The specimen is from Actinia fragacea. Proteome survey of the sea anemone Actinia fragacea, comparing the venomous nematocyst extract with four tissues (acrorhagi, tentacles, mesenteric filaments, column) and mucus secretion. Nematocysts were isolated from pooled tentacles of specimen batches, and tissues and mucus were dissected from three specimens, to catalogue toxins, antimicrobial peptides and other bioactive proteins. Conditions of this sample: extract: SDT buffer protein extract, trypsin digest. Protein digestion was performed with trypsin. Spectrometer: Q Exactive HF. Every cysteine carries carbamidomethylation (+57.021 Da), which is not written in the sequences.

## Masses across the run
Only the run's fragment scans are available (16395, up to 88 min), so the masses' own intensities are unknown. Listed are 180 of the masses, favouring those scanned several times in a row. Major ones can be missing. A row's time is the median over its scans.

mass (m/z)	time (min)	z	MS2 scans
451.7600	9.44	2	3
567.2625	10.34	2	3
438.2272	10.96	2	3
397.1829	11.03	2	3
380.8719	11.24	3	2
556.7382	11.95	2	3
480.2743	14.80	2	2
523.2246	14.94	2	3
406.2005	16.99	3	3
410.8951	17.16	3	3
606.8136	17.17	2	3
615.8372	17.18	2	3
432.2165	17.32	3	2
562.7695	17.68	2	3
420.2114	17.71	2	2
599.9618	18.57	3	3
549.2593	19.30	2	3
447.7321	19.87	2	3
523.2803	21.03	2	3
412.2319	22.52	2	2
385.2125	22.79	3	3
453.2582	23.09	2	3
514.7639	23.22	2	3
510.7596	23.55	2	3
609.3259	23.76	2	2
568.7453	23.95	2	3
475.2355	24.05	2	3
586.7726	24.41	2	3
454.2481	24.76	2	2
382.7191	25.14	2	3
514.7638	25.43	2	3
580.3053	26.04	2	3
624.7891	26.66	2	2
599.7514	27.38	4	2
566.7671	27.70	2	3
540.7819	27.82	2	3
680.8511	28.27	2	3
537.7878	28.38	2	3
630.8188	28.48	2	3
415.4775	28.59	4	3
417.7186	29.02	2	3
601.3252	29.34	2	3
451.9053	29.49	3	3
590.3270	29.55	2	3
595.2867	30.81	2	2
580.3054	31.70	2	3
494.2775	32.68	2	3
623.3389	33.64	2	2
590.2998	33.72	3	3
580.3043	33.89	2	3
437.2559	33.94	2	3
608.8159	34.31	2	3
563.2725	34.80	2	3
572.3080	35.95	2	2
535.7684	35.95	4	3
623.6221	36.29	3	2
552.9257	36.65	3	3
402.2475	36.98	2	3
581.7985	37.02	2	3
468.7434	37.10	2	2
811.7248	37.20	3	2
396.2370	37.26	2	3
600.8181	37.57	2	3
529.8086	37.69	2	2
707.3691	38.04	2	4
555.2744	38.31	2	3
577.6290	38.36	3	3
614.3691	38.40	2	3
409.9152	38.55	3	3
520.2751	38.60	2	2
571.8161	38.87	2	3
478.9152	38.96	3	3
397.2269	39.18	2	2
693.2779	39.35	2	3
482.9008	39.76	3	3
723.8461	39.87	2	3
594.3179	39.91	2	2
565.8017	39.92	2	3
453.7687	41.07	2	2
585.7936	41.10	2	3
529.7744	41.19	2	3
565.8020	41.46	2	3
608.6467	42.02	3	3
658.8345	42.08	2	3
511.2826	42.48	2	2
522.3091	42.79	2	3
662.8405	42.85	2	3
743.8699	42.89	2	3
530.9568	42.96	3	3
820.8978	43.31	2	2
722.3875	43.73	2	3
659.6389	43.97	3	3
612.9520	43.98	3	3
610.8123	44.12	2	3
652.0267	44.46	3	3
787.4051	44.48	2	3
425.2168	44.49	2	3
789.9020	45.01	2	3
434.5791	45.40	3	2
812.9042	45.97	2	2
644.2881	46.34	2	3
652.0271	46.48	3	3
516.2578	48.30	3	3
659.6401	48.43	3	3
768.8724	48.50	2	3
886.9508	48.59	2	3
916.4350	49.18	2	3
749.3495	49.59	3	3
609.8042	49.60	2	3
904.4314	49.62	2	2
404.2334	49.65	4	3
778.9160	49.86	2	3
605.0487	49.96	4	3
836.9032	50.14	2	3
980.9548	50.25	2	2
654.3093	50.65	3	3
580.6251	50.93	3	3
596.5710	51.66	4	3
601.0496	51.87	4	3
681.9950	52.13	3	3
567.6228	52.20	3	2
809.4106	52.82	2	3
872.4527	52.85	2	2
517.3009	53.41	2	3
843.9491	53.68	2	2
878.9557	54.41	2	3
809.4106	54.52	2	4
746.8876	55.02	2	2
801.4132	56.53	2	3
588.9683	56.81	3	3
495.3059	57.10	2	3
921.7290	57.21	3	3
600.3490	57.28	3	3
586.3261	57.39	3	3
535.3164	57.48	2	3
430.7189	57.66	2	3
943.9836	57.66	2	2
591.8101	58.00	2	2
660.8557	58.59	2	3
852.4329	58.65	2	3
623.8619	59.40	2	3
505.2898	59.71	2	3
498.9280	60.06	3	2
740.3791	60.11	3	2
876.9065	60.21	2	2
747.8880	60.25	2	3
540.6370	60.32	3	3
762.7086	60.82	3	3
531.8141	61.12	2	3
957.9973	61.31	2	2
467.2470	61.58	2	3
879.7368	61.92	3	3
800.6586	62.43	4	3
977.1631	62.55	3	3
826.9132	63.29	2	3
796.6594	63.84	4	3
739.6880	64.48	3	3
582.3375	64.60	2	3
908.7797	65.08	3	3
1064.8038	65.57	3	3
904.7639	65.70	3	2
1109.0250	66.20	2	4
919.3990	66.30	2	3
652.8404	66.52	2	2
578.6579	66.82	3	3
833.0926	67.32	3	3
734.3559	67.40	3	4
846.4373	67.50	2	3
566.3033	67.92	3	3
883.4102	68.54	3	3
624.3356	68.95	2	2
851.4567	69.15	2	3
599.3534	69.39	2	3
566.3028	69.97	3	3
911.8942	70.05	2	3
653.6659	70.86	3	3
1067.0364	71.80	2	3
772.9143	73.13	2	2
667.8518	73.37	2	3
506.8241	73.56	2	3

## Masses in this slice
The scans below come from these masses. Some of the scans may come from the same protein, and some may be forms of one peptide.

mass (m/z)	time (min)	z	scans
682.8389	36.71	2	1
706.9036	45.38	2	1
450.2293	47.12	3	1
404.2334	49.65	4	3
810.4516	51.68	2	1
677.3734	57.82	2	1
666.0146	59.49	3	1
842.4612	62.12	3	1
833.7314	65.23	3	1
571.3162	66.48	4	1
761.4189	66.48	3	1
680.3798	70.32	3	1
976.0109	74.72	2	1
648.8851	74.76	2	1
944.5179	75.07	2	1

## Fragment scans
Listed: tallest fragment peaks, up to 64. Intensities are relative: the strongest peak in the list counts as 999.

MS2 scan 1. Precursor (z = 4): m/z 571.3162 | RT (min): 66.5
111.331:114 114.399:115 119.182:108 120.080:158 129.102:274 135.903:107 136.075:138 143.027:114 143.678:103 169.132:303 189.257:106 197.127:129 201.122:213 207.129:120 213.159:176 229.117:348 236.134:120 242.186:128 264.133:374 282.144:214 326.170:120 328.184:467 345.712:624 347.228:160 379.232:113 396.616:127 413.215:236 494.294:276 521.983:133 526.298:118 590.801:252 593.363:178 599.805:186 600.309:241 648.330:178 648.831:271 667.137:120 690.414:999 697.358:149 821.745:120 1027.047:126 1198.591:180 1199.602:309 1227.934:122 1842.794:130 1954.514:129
Marked peaks: 347.228 = y3+ +SLK, 494.294 = y4+ +F, 593.363 = y5+ +V, 690.414 = y6+ +P, 345.712 = y6++, 1198.591 = b10+, 599.805 = b10++, 648.330 = b11++ +P, 129.102 = y1-H2O+, 242.186 = y2-H2O+, 326.170 = b3-NH3+, 590.801 = b10-H2O++, 264.133 = internal-PPS-H2O, 282.144 = internal-PPS, 120.080 = imm F, 600.309 = b10++ isotope, 648.831 = b11++ isotope
Ranked matches:
1. DKVEFIHVTEPPSLPVFSLK, 90%
From: Uncharacterized protein LOC116290039 (LOC116290039, A0A6P8H8X8, Actinia tenebrosa)

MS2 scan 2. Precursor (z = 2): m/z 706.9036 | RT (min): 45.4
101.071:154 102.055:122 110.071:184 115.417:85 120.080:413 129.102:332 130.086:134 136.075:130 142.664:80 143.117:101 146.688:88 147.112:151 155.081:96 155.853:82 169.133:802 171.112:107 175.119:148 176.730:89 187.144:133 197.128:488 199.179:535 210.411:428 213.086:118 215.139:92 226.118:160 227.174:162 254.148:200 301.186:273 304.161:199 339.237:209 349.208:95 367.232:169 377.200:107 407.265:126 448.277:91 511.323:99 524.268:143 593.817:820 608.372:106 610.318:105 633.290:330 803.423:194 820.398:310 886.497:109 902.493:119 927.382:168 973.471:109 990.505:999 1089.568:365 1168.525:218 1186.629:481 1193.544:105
Marked peaks: 147.112 = y1+ +K, 349.208 = y3+ +TT, 448.277 = y4+ +V, 820.398 = y7+ +ENE, 990.505 = y9+ +GI, 1089.568 = y10+ +V, 1186.629 = y11+ +P, 593.817 = y11++, 227.174 = b2+ +II, 129.102 = y1-H2O+, 130.086 = y1-NH3+, 973.471 = y9-NH3+, 199.179 = a2+, 254.148 = internal-PVG, 367.232 = internal-IPVG, 610.318 = internal-PVGIEN, 102.055 = imm E
Ranked matches:
1. IIPVGIENEVTTK, 99%
From: Uncharacterized protein LOC116287411 isoform X1 (LOC116287411, A0A6P8HBS0, Actinia tenebrosa)

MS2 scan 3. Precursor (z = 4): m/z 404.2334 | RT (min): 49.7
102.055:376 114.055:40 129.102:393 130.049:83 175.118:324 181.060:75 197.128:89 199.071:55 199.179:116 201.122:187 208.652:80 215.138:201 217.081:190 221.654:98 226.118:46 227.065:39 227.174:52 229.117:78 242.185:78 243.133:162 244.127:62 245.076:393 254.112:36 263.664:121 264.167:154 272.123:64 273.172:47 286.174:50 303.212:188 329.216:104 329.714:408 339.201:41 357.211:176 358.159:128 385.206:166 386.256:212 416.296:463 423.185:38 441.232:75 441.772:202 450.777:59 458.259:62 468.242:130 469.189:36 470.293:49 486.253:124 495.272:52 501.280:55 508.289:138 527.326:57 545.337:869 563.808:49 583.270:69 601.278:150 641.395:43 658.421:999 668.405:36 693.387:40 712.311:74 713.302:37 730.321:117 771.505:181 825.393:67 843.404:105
Marked peaks: 545.337 = y5+, 273.172 = y5++, 658.421 = y6+ +I, 329.714 = y6++, 771.505 = y7+ +I, 386.256 = y7++, 450.777 = y8++ +E, 458.259 = y13+++, 563.808 = b11++, 129.102 = y1-H2O+, 470.293 = y4-H2O+, 527.326 = y5-H2O+, 264.167 = y5-H2O++, 641.395 = y6-NH3+, 441.772 = y8-H2O++, 102.055 = imm E
Ranked matches:
1. IQKSAGEEIIGVLEK, 90%
From: guanylate cyclase (LOC116304706, A0A6P8ITT8, Actinia tenebrosa)

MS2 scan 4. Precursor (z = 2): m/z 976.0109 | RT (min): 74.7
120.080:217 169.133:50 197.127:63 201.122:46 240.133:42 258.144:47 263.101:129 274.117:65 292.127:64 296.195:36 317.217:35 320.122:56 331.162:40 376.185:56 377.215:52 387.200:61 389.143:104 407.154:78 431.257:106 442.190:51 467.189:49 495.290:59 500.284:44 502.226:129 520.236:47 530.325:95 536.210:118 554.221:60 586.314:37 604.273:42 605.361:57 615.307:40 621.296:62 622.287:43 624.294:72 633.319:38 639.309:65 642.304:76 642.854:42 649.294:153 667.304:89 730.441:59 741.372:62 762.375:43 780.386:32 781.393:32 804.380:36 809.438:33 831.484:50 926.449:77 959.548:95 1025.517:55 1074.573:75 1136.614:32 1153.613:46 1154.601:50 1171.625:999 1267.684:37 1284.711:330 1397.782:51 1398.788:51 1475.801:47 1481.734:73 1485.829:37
Marked peaks: 317.217 = y3+ +AVK, 431.257 = y4+ +N, 530.325 = y5+ +V, 730.441 = y7+ +SI, 831.484 = y8+ +T, 959.548 = y9+ +Q, 1074.573 = y10+ +D, 1171.625 = y11+ +P, 586.314 = y11++, 1284.711 = y12+ +L, 642.854 = y12++, 1397.782 = y13+ +I, 263.101 = b2+ +FD, 467.189 = b4+ +FG, 554.221 = b5+ +S, 667.304 = b6+ +I, 780.386 = b7+ +L, 1153.613 = y11-H2O+, 1154.601 = y11-NH3+, 1267.684 = y12-NH3+, 536.210 = b5-H2O+, 649.294 = b6-H2O+, 762.375 = b7-H2O+, 639.309 = a6+, 201.122 = internal-SI, 240.133 = internal-GSI-H2O, 258.144 = internal-GSI, 274.117 = internal-FGS-H2O, 292.127 = internal-FGS, 320.122 = internal-DFG, 407.154 = internal-DFGS, 442.190 = internal-PDQT, 642.304 = internal-PDQTSI, 120.080 = imm F, 781.393 = b7+ isotope, 1398.788 = y13+ isotope
Ranked matches:
1. FDFGSILPDQTSIVNAVK, 98%
From: Uncharacterized protein LOC116287411 isoform X1 (LOC116287411, A0A6P8HBS0, Actinia tenebrosa)

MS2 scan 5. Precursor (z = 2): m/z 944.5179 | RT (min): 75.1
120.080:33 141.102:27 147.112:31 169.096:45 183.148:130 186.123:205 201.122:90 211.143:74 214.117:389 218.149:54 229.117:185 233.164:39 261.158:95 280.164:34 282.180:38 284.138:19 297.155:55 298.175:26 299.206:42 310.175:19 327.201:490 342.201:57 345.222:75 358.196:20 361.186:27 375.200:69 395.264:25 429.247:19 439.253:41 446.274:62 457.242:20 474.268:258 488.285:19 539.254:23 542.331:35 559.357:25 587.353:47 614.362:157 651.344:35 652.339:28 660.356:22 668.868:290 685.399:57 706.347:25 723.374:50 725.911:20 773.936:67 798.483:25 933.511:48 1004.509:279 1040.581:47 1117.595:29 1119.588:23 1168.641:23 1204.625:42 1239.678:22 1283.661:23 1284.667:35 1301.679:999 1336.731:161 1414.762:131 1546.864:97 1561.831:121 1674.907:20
Marked peaks: 345.222 = y3+ +VAR, 1004.509 = y9+, 1117.595 = y10+ +L, 1204.625 = y11+ +S, 1301.679 = y12+ +P, 651.344 = y12++, 1414.762 = y13+ +L, 1561.831 = y14+ +F, 1674.907 = y15+ +I, 214.117 = b2+ +NV, 327.201 = b3+ +I, 474.268 = b4+ +F, 587.353 = b5+ +L, 1283.661 = y12-H2O+, 310.175 = b3-NH3+, 457.242 = b4-NH3+, 186.123 = a2+, 299.206 = a3+, 446.274 = a4+, 559.357 = a5+, 183.148 = internal-LP-CO, 201.122 = internal-SL, 211.143 = internal-LP, 233.164 = internal-IF-CO, 261.158 = internal-IF, 280.164 = internal-LPS-H2O, 298.175 = internal-LPS, 120.080 = imm F, 1284.667 = y12-H2O+ isotope
Ranked matches:
1. NVIFLPSLPVNSFDVAR, 99%
From: Uncharacterized protein LOC116287411 isoform X1 (LOC116287411, A0A6P8HBS0, Actinia tenebrosa)

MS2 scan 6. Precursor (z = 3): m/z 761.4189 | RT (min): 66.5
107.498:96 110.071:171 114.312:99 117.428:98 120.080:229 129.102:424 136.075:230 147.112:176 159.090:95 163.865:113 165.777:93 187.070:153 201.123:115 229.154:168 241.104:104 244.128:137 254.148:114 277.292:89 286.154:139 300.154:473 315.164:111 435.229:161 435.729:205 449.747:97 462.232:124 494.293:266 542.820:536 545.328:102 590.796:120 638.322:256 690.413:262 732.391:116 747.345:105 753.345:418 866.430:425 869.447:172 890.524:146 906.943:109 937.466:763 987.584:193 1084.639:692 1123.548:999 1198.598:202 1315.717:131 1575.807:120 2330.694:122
The same neutral mass as scan 1, in a different charge state and at about the same time. The peaks in common include that scan's b10+, y4+ and y6+.
Marked peaks: 147.112 = y1+ +K, 494.293 = y4+ +FSL, 690.413 = y6+ +PV, 890.524 = y8+ +SL, 987.584 = y9+ +P, 1084.639 = y10+ +P, 542.820 = y10++, 244.128 = b2+ +DK, 732.391 = b6+, 869.447 = b7+ +H, 435.229 = b7++, 1198.598 = b10+ +VTE, 129.102 = y1-H2O+, 590.796 = b10-H2O++, 1575.807 = b14-NH3+, 110.071 = imm H, 120.080 = imm F
Ranked matches:
1. DKVEFIHVTEPPSLPVFSLK, 90%
From: Uncharacterized protein LOC116290039 (LOC116290039, A0A6P8H8X8, Actinia tenebrosa)

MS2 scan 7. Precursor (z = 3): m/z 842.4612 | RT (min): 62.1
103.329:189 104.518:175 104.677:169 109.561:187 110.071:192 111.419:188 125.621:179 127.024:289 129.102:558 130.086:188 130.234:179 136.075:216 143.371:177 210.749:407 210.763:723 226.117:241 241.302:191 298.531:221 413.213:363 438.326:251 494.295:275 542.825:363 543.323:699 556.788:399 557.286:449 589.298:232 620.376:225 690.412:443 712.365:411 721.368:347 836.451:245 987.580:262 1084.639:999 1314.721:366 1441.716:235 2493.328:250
Compared with scan 1, this peptide measures about 243.13 Da heavier. The peaks in common include that scan's y4+ and y6+. Moved by the same mass, divided by the ion's charge: that scan's b10+ to 1441.716 (b12+ here), b10++ to 721.368 (b12++ here).
Marked peaks: 494.295 = y4+, 690.412 = y6+ +PV, 987.580 = y9+ +PSL, 1084.639 = y10+ +P, 542.825 = y10++, 1314.721 = y12+ +TE, 556.788 = b9++, 1441.716 = b12+ +VTE, 721.368 = b12++, 129.102 = y1-H2O+, 130.086 = y1-NH3+, 226.117 = b2-H2O+, 712.365 = b12-H2O++, 836.451 = p-H2O+++, 110.071 = imm H, 557.286 = b9++ isotope
Ranked matches:
1. DKDKVEFIHVTEPPSLPVFSLK, 90%
From: Uncharacterized protein LOC116290039 (LOC116290039, A0A6P8H8X8, Actinia tenebrosa)

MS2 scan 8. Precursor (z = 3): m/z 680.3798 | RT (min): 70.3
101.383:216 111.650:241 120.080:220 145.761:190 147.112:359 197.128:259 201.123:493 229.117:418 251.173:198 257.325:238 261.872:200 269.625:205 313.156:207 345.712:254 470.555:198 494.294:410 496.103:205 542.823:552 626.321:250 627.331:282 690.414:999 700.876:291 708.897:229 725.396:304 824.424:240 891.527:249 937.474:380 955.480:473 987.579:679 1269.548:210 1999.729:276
Relative to scan 6, this peptide measures about 243.12 Da lighter. The peaks in common include scan 6's y1+, y4+, y6+, y9+ and y10++. Shifted by that mass: scan 6's b7+ to 626.321 (b5+ here), b10+ to 955.480 (b8+ here).
Marked peaks: 147.112 = y1+ +K, 494.294 = y4+ +FSL, 690.414 = y6+ +PV, 345.712 = y6++, 987.579 = y9+ +PSL, 542.823 = y10++ +P, 229.117 = b2+ +VE, 626.321 = b5+ +FIH, 725.396 = b6+ +V, 955.480 = b8+ +TE, 937.474 = b8-H2O+, 201.123 = a2+, 197.128 = internal-PV, 120.080 = imm F
Ranked matches:
1. VEFIHVTEPPSLPVFSLK, 90%
From: Uncharacterized protein LOC116290039 (LOC116290039, A0A6P8H8X8, Actinia tenebrosa)

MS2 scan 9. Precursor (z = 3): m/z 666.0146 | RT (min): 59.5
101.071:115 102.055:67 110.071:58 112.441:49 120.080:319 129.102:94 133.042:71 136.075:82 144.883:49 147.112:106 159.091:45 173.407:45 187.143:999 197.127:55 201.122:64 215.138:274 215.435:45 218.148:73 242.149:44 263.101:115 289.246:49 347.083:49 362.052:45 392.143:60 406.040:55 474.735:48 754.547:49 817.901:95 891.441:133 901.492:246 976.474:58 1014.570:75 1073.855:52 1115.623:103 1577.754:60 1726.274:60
Marked peaks: 147.112 = y1+ +K, 218.148 = y2+ +A, 901.492 = y8+, 1014.570 = y9+ +L, 1115.623 = y10+ +T, 891.441 = y15++, 215.138 = b2+ +TL, 129.102 = y1-H2O+, 201.122 = y2-NH3+, 197.127 = b2-H2O+, 187.143 = a2+, 263.101 = internal-FD, 392.143 = internal-DFE, 101.071 = imm Q, 102.055 = imm E, 120.080 = imm F
Ranked matches:
1. TLFDFEQTLPDKETLAK, 90%
From: Uncharacterized protein LOC116287411 isoform X1 (LOC116287411, A0A6P8HBS0, Actinia tenebrosa)

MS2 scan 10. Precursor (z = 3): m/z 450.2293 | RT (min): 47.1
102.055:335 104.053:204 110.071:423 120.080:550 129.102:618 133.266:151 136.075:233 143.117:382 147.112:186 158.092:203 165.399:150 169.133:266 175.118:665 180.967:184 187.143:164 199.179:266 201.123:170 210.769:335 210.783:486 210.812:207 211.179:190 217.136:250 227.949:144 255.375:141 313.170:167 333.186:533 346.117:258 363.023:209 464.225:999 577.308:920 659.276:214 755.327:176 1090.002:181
Marked peaks: 175.118 = y1+ +R, 333.186 = y3+ +GT, 464.225 = y4+ +M, 577.308 = y5+ +I, 346.117 = b3+ +ACN, 659.276 = b6+ +AEL, 158.092 = y1-NH3+, 755.327 = b7-NH3+, 102.055 = imm E, 104.053 = imm M
Ranked matches:
1. ACNAELIIMGTR, 99%
From: Uncharacterized protein LOC116290039 (LOC116290039, A0A6P8H8X8, Actinia tenebrosa)

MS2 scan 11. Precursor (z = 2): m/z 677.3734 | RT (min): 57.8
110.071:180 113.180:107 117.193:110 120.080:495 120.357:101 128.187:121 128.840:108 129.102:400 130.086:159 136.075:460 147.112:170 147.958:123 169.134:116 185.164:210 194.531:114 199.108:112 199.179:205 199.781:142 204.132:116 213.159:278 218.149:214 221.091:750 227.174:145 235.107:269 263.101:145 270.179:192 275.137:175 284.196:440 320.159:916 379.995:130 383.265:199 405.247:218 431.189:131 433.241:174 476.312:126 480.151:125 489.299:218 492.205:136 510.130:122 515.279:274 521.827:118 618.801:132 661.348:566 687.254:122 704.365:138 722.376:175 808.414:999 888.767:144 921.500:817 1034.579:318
Marked peaks: 147.112 = y1+ +K, 218.149 = y2+ +A, 489.299 = y5+ +TAV, 661.348 = y7+ +GD, 808.414 = y8+ +F, 921.500 = y9+ +L, 1034.579 = y10+ +I, 221.091 = b2+ +YG, 320.159 = b3+ +V, 433.241 = b4+ +I, 129.102 = y1-H2O+, 130.086 = y1-NH3+, 405.247 = a4+, 185.164 = internal-VI-CO, 199.179 = internal-IL-CO, 213.159 = internal-VI, 227.174 = internal-IL, 270.179 = internal-GVI, 383.265 = internal-GVIL, 120.080 = imm F, 136.075 = imm Y
Ranked matches:
1. YGVILFGDTAVAK, 99%
From: Uncharacterized protein LOC116287411 isoform X1 (LOC116287411, A0A6P8HBS0, Actinia tenebrosa)

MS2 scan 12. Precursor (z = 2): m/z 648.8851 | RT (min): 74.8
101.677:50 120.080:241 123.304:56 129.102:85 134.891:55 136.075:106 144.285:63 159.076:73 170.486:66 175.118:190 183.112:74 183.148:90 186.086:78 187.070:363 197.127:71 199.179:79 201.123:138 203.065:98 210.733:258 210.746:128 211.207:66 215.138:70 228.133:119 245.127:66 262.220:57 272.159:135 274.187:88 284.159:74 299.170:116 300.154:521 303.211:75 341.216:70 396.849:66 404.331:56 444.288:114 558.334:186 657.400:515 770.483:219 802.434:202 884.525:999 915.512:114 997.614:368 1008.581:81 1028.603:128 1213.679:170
Marked peaks: 175.118 = y1+ +R, 274.187 = y2+ +V, 444.288 = y4+ +GL, 558.334 = y5+ +N, 657.400 = y6+ +V, 770.483 = y7+ +I, 884.525 = y8+ +N, 997.614 = y9+ +I, 187.070 = b2+ +DA, 300.154 = b3+ +L, 159.076 = a2+, 272.159 = a3+, 228.133 = internal-IN, 341.216 = internal-LIN
Ranked matches:
1. DALINIVNGLVR, 99%
From: Uncharacterized protein LOC116287411 isoform X1 (LOC116287411, A0A6P8HBS0, Actinia tenebrosa)

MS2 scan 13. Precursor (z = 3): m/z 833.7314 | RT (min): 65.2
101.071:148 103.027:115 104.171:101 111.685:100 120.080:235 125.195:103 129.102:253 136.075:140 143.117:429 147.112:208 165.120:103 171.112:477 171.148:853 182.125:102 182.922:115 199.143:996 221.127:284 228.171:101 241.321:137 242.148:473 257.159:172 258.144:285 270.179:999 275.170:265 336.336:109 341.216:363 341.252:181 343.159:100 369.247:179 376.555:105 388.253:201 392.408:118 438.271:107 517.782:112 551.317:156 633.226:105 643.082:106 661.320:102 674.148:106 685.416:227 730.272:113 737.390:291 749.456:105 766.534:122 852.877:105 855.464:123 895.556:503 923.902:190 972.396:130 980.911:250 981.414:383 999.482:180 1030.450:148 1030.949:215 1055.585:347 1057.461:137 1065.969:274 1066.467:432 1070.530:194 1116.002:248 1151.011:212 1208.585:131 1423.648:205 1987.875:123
Marked peaks: 147.112 = y1+ +K, 275.170 = y2+ +Q, 388.253 = y3+ +L, 551.317 = y4+ +Y, 737.390 = y5+ +W, 999.482 = y7+ +FD, 1070.530 = y8+ +A, 1423.648 = y11+ +SEH, 980.911 = y16++, 1030.450 = y17++ +V, 1065.969 = y18++ +A, 1151.011 = y20++ +AV, 199.143 = b2+ +VV, 270.179 = b3+ +A, 369.247 = b4+ +V, 129.102 = y1-H2O+, 257.159 = y2-H2O+, 258.144 = y2-NH3+, 972.396 = y16-NH3++, 1057.461 = y18-NH3++, 171.148 = a2+, 341.252 = a4+, 143.117 = internal-VA-CO, 171.112 = internal-VA, 242.148 = internal-LQ, 341.216 = internal-VAVA, 343.159 = internal-AVDG, 101.071 = imm Q, 120.080 = imm F, 136.075 = imm Y, 981.414 = y16++ isotope, 1030.949 = y17++ isotope, 1066.467 = y18++ isotope
Ranked matches:
1. VVAVAVDGSDYSEHAFDWYLQK, 99%
From: Uncharacterized protein LOC116290039 (LOC116290039, A0A6P8H8X8, Actinia tenebrosa)

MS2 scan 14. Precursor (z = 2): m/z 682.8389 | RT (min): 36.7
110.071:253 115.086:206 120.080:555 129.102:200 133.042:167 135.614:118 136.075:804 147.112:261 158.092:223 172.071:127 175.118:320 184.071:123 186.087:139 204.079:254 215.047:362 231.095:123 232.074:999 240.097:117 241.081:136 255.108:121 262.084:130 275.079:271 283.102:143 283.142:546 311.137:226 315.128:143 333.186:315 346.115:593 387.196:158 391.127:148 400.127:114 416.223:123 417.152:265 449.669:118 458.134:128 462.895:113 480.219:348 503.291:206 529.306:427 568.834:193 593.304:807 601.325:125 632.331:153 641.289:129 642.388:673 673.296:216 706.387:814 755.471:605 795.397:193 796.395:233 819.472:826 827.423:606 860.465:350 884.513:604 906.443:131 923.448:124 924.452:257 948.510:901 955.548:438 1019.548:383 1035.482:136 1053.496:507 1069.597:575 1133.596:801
Relative to scan 10, the neutral mass is about 16.00 Da heavier. Recurring here: scan 10's b3+, y1+ and y3+. Shifted by that mass: that scan's y4+ to 480.219, y5+ to 593.304.
Marked peaks: 175.118 = y1+ +R, 333.186 = y3+ +GT, 480.219 = y4+ +M(+15.99), 593.304 = y5+ +I, 706.387 = y6+ +I, 819.472 = y7+ +L, 948.510 = y8+ +E, 1019.548 = y9+ +A, 1133.596 = y10+ +N, 232.074 = b2+ +AC, 346.115 = b3+ +N, 417.152 = b4+ +A, 158.092 = y1-NH3+, 416.223 = y4-CH4SO+, 529.306 = y5-CH4SO+, 642.388 = y6-CH4SO+, 755.471 = y7-CH4SO+, 884.513 = y8-CH4SO+, 955.548 = y9-CH4SO+, 1069.597 = y10-CH4SO+, 400.127 = b4-NH3+, 204.079 = a2+, 315.128 = internal-NAE, 133.042 = imm C(cam)
Ranked matches:
1. ACNAELIIM(+15.99)GTR, 99%
From: Uncharacterized protein LOC116290039 (LOC116290039, A0A6P8H8X8, Actinia tenebrosa)
Looks chimeric with: FYEQYESAVAR (2+, m/z 681.82): 311.137 = b2+, 503.291 = y5+, 632.331 = y6+, 795.397 = y7+, 923.448 = y8+

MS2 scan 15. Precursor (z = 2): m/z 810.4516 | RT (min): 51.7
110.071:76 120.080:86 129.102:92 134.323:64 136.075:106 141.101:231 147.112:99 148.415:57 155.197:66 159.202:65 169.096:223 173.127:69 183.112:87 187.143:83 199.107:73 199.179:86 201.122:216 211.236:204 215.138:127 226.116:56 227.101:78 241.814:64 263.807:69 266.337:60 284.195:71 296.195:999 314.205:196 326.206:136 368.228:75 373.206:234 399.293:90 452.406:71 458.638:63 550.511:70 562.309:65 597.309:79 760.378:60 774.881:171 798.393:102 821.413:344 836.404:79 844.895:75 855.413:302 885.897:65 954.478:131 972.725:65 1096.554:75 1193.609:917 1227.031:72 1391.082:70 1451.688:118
Marked peaks: 147.112 = y1+ +K, 373.206 = y3+ +PE, 798.393 = y7+, 855.413 = y8+ +G, 954.478 = y9+ +V, 1096.554 = y11+ +AA, 1193.609 = y12+ +P, 597.309 = y12++, 201.122 = b2+ +VT, 314.205 = b3+ +I, 129.102 = y1-H2O+, 183.112 = b2-H2O+, 296.195 = b3-H2O+, 173.127 = a2+, 141.101 = internal-PA-CO, 169.096 = internal-PA, 187.143 = internal-TI-CO, 199.107 = internal-PE-CO, 215.138 = internal-TI, 227.101 = internal-PE
Ranked matches:
1. VTIIPAAVGPNVDPEK, 99%
From: Uncharacterized protein LOC116287411 isoform X1 (LOC116287411, A0A6P8HBS0, Actinia tenebrosa)

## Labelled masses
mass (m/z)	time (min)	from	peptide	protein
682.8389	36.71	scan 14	ACNAELIIM(+15.99)GTR	Uncharacterized protein LOC116290039 (A0A6P8H8X8)
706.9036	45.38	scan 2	IIPVGIENEVTTK	Uncharacterized protein LOC116287411 isoform X1 (A0A6P8HBS0)
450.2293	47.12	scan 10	ACNAELIIMGTR	Uncharacterized protein LOC116290039 (A0A6P8H8X8)
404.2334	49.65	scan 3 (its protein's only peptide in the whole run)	IQKSAGEEIIGVLEK	guanylate cyclase (A0A6P8ITT8) (rests on one peptide)
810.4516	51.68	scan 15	VTIIPAAVGPNVDPEK	Uncharacterized protein LOC116287411 isoform X1 (A0A6P8HBS0)
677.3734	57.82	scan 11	YGVILFGDTAVAK	Uncharacterized protein LOC116287411 isoform X1 (A0A6P8HBS0)
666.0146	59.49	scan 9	TLFDFEQTLPDKETLAK	Uncharacterized protein LOC116287411 isoform X1 (A0A6P8HBS0)
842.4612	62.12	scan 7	DKDKVEFIHVTEPPSLPVFSLK	Uncharacterized protein LOC116290039 (A0A6P8H8X8)
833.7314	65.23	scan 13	VVAVAVDGSDYSEHAFDWYLQK	Uncharacterized protein LOC116290039 (A0A6P8H8X8)
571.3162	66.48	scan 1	DKVEFIHVTEPPSLPVFSLK	Uncharacterized protein LOC116290039 (A0A6P8H8X8)
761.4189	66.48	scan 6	DKVEFIHVTEPPSLPVFSLK	Uncharacterized protein LOC116290039 (A0A6P8H8X8)
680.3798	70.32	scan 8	VEFIHVTEPPSLPVFSLK	Uncharacterized protein LOC116290039 (A0A6P8H8X8)
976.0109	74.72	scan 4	FDFGSILPDQTSIVNAVK	Uncharacterized protein LOC116287411 isoform X1 (A0A6P8HBS0)
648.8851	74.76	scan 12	DALINIVNGLVR	Uncharacterized protein LOC116287411 isoform X1 (A0A6P8HBS0)
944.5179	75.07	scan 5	NVIFLPSLPVNSFDVAR	Uncharacterized protein LOC116287411 isoform X1 (A0A6P8HBS0)

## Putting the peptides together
- Scans 1, 6, 7, 8, 10, 13 and 14: 5 peptides of Uncharacterized protein LOC116290039 (LOC116290039, A0A6P8H8X8, Actinia tenebrosa). These scans cover residues 9-30, 34-55 and 114-125 of its 156 residues.
- Scans 2, 4, 5, 9, 11, 12 and 15: 7 peptides of Uncharacterized protein LOC116287411 isoform X1 (LOC116287411, A0A6P8HBS0, Actinia tenebrosa). These scans cover residues 246-257, 523-539, 1858-1888, 1952-1967, 2884-2896 and 3536-3552 of its 4111 residues.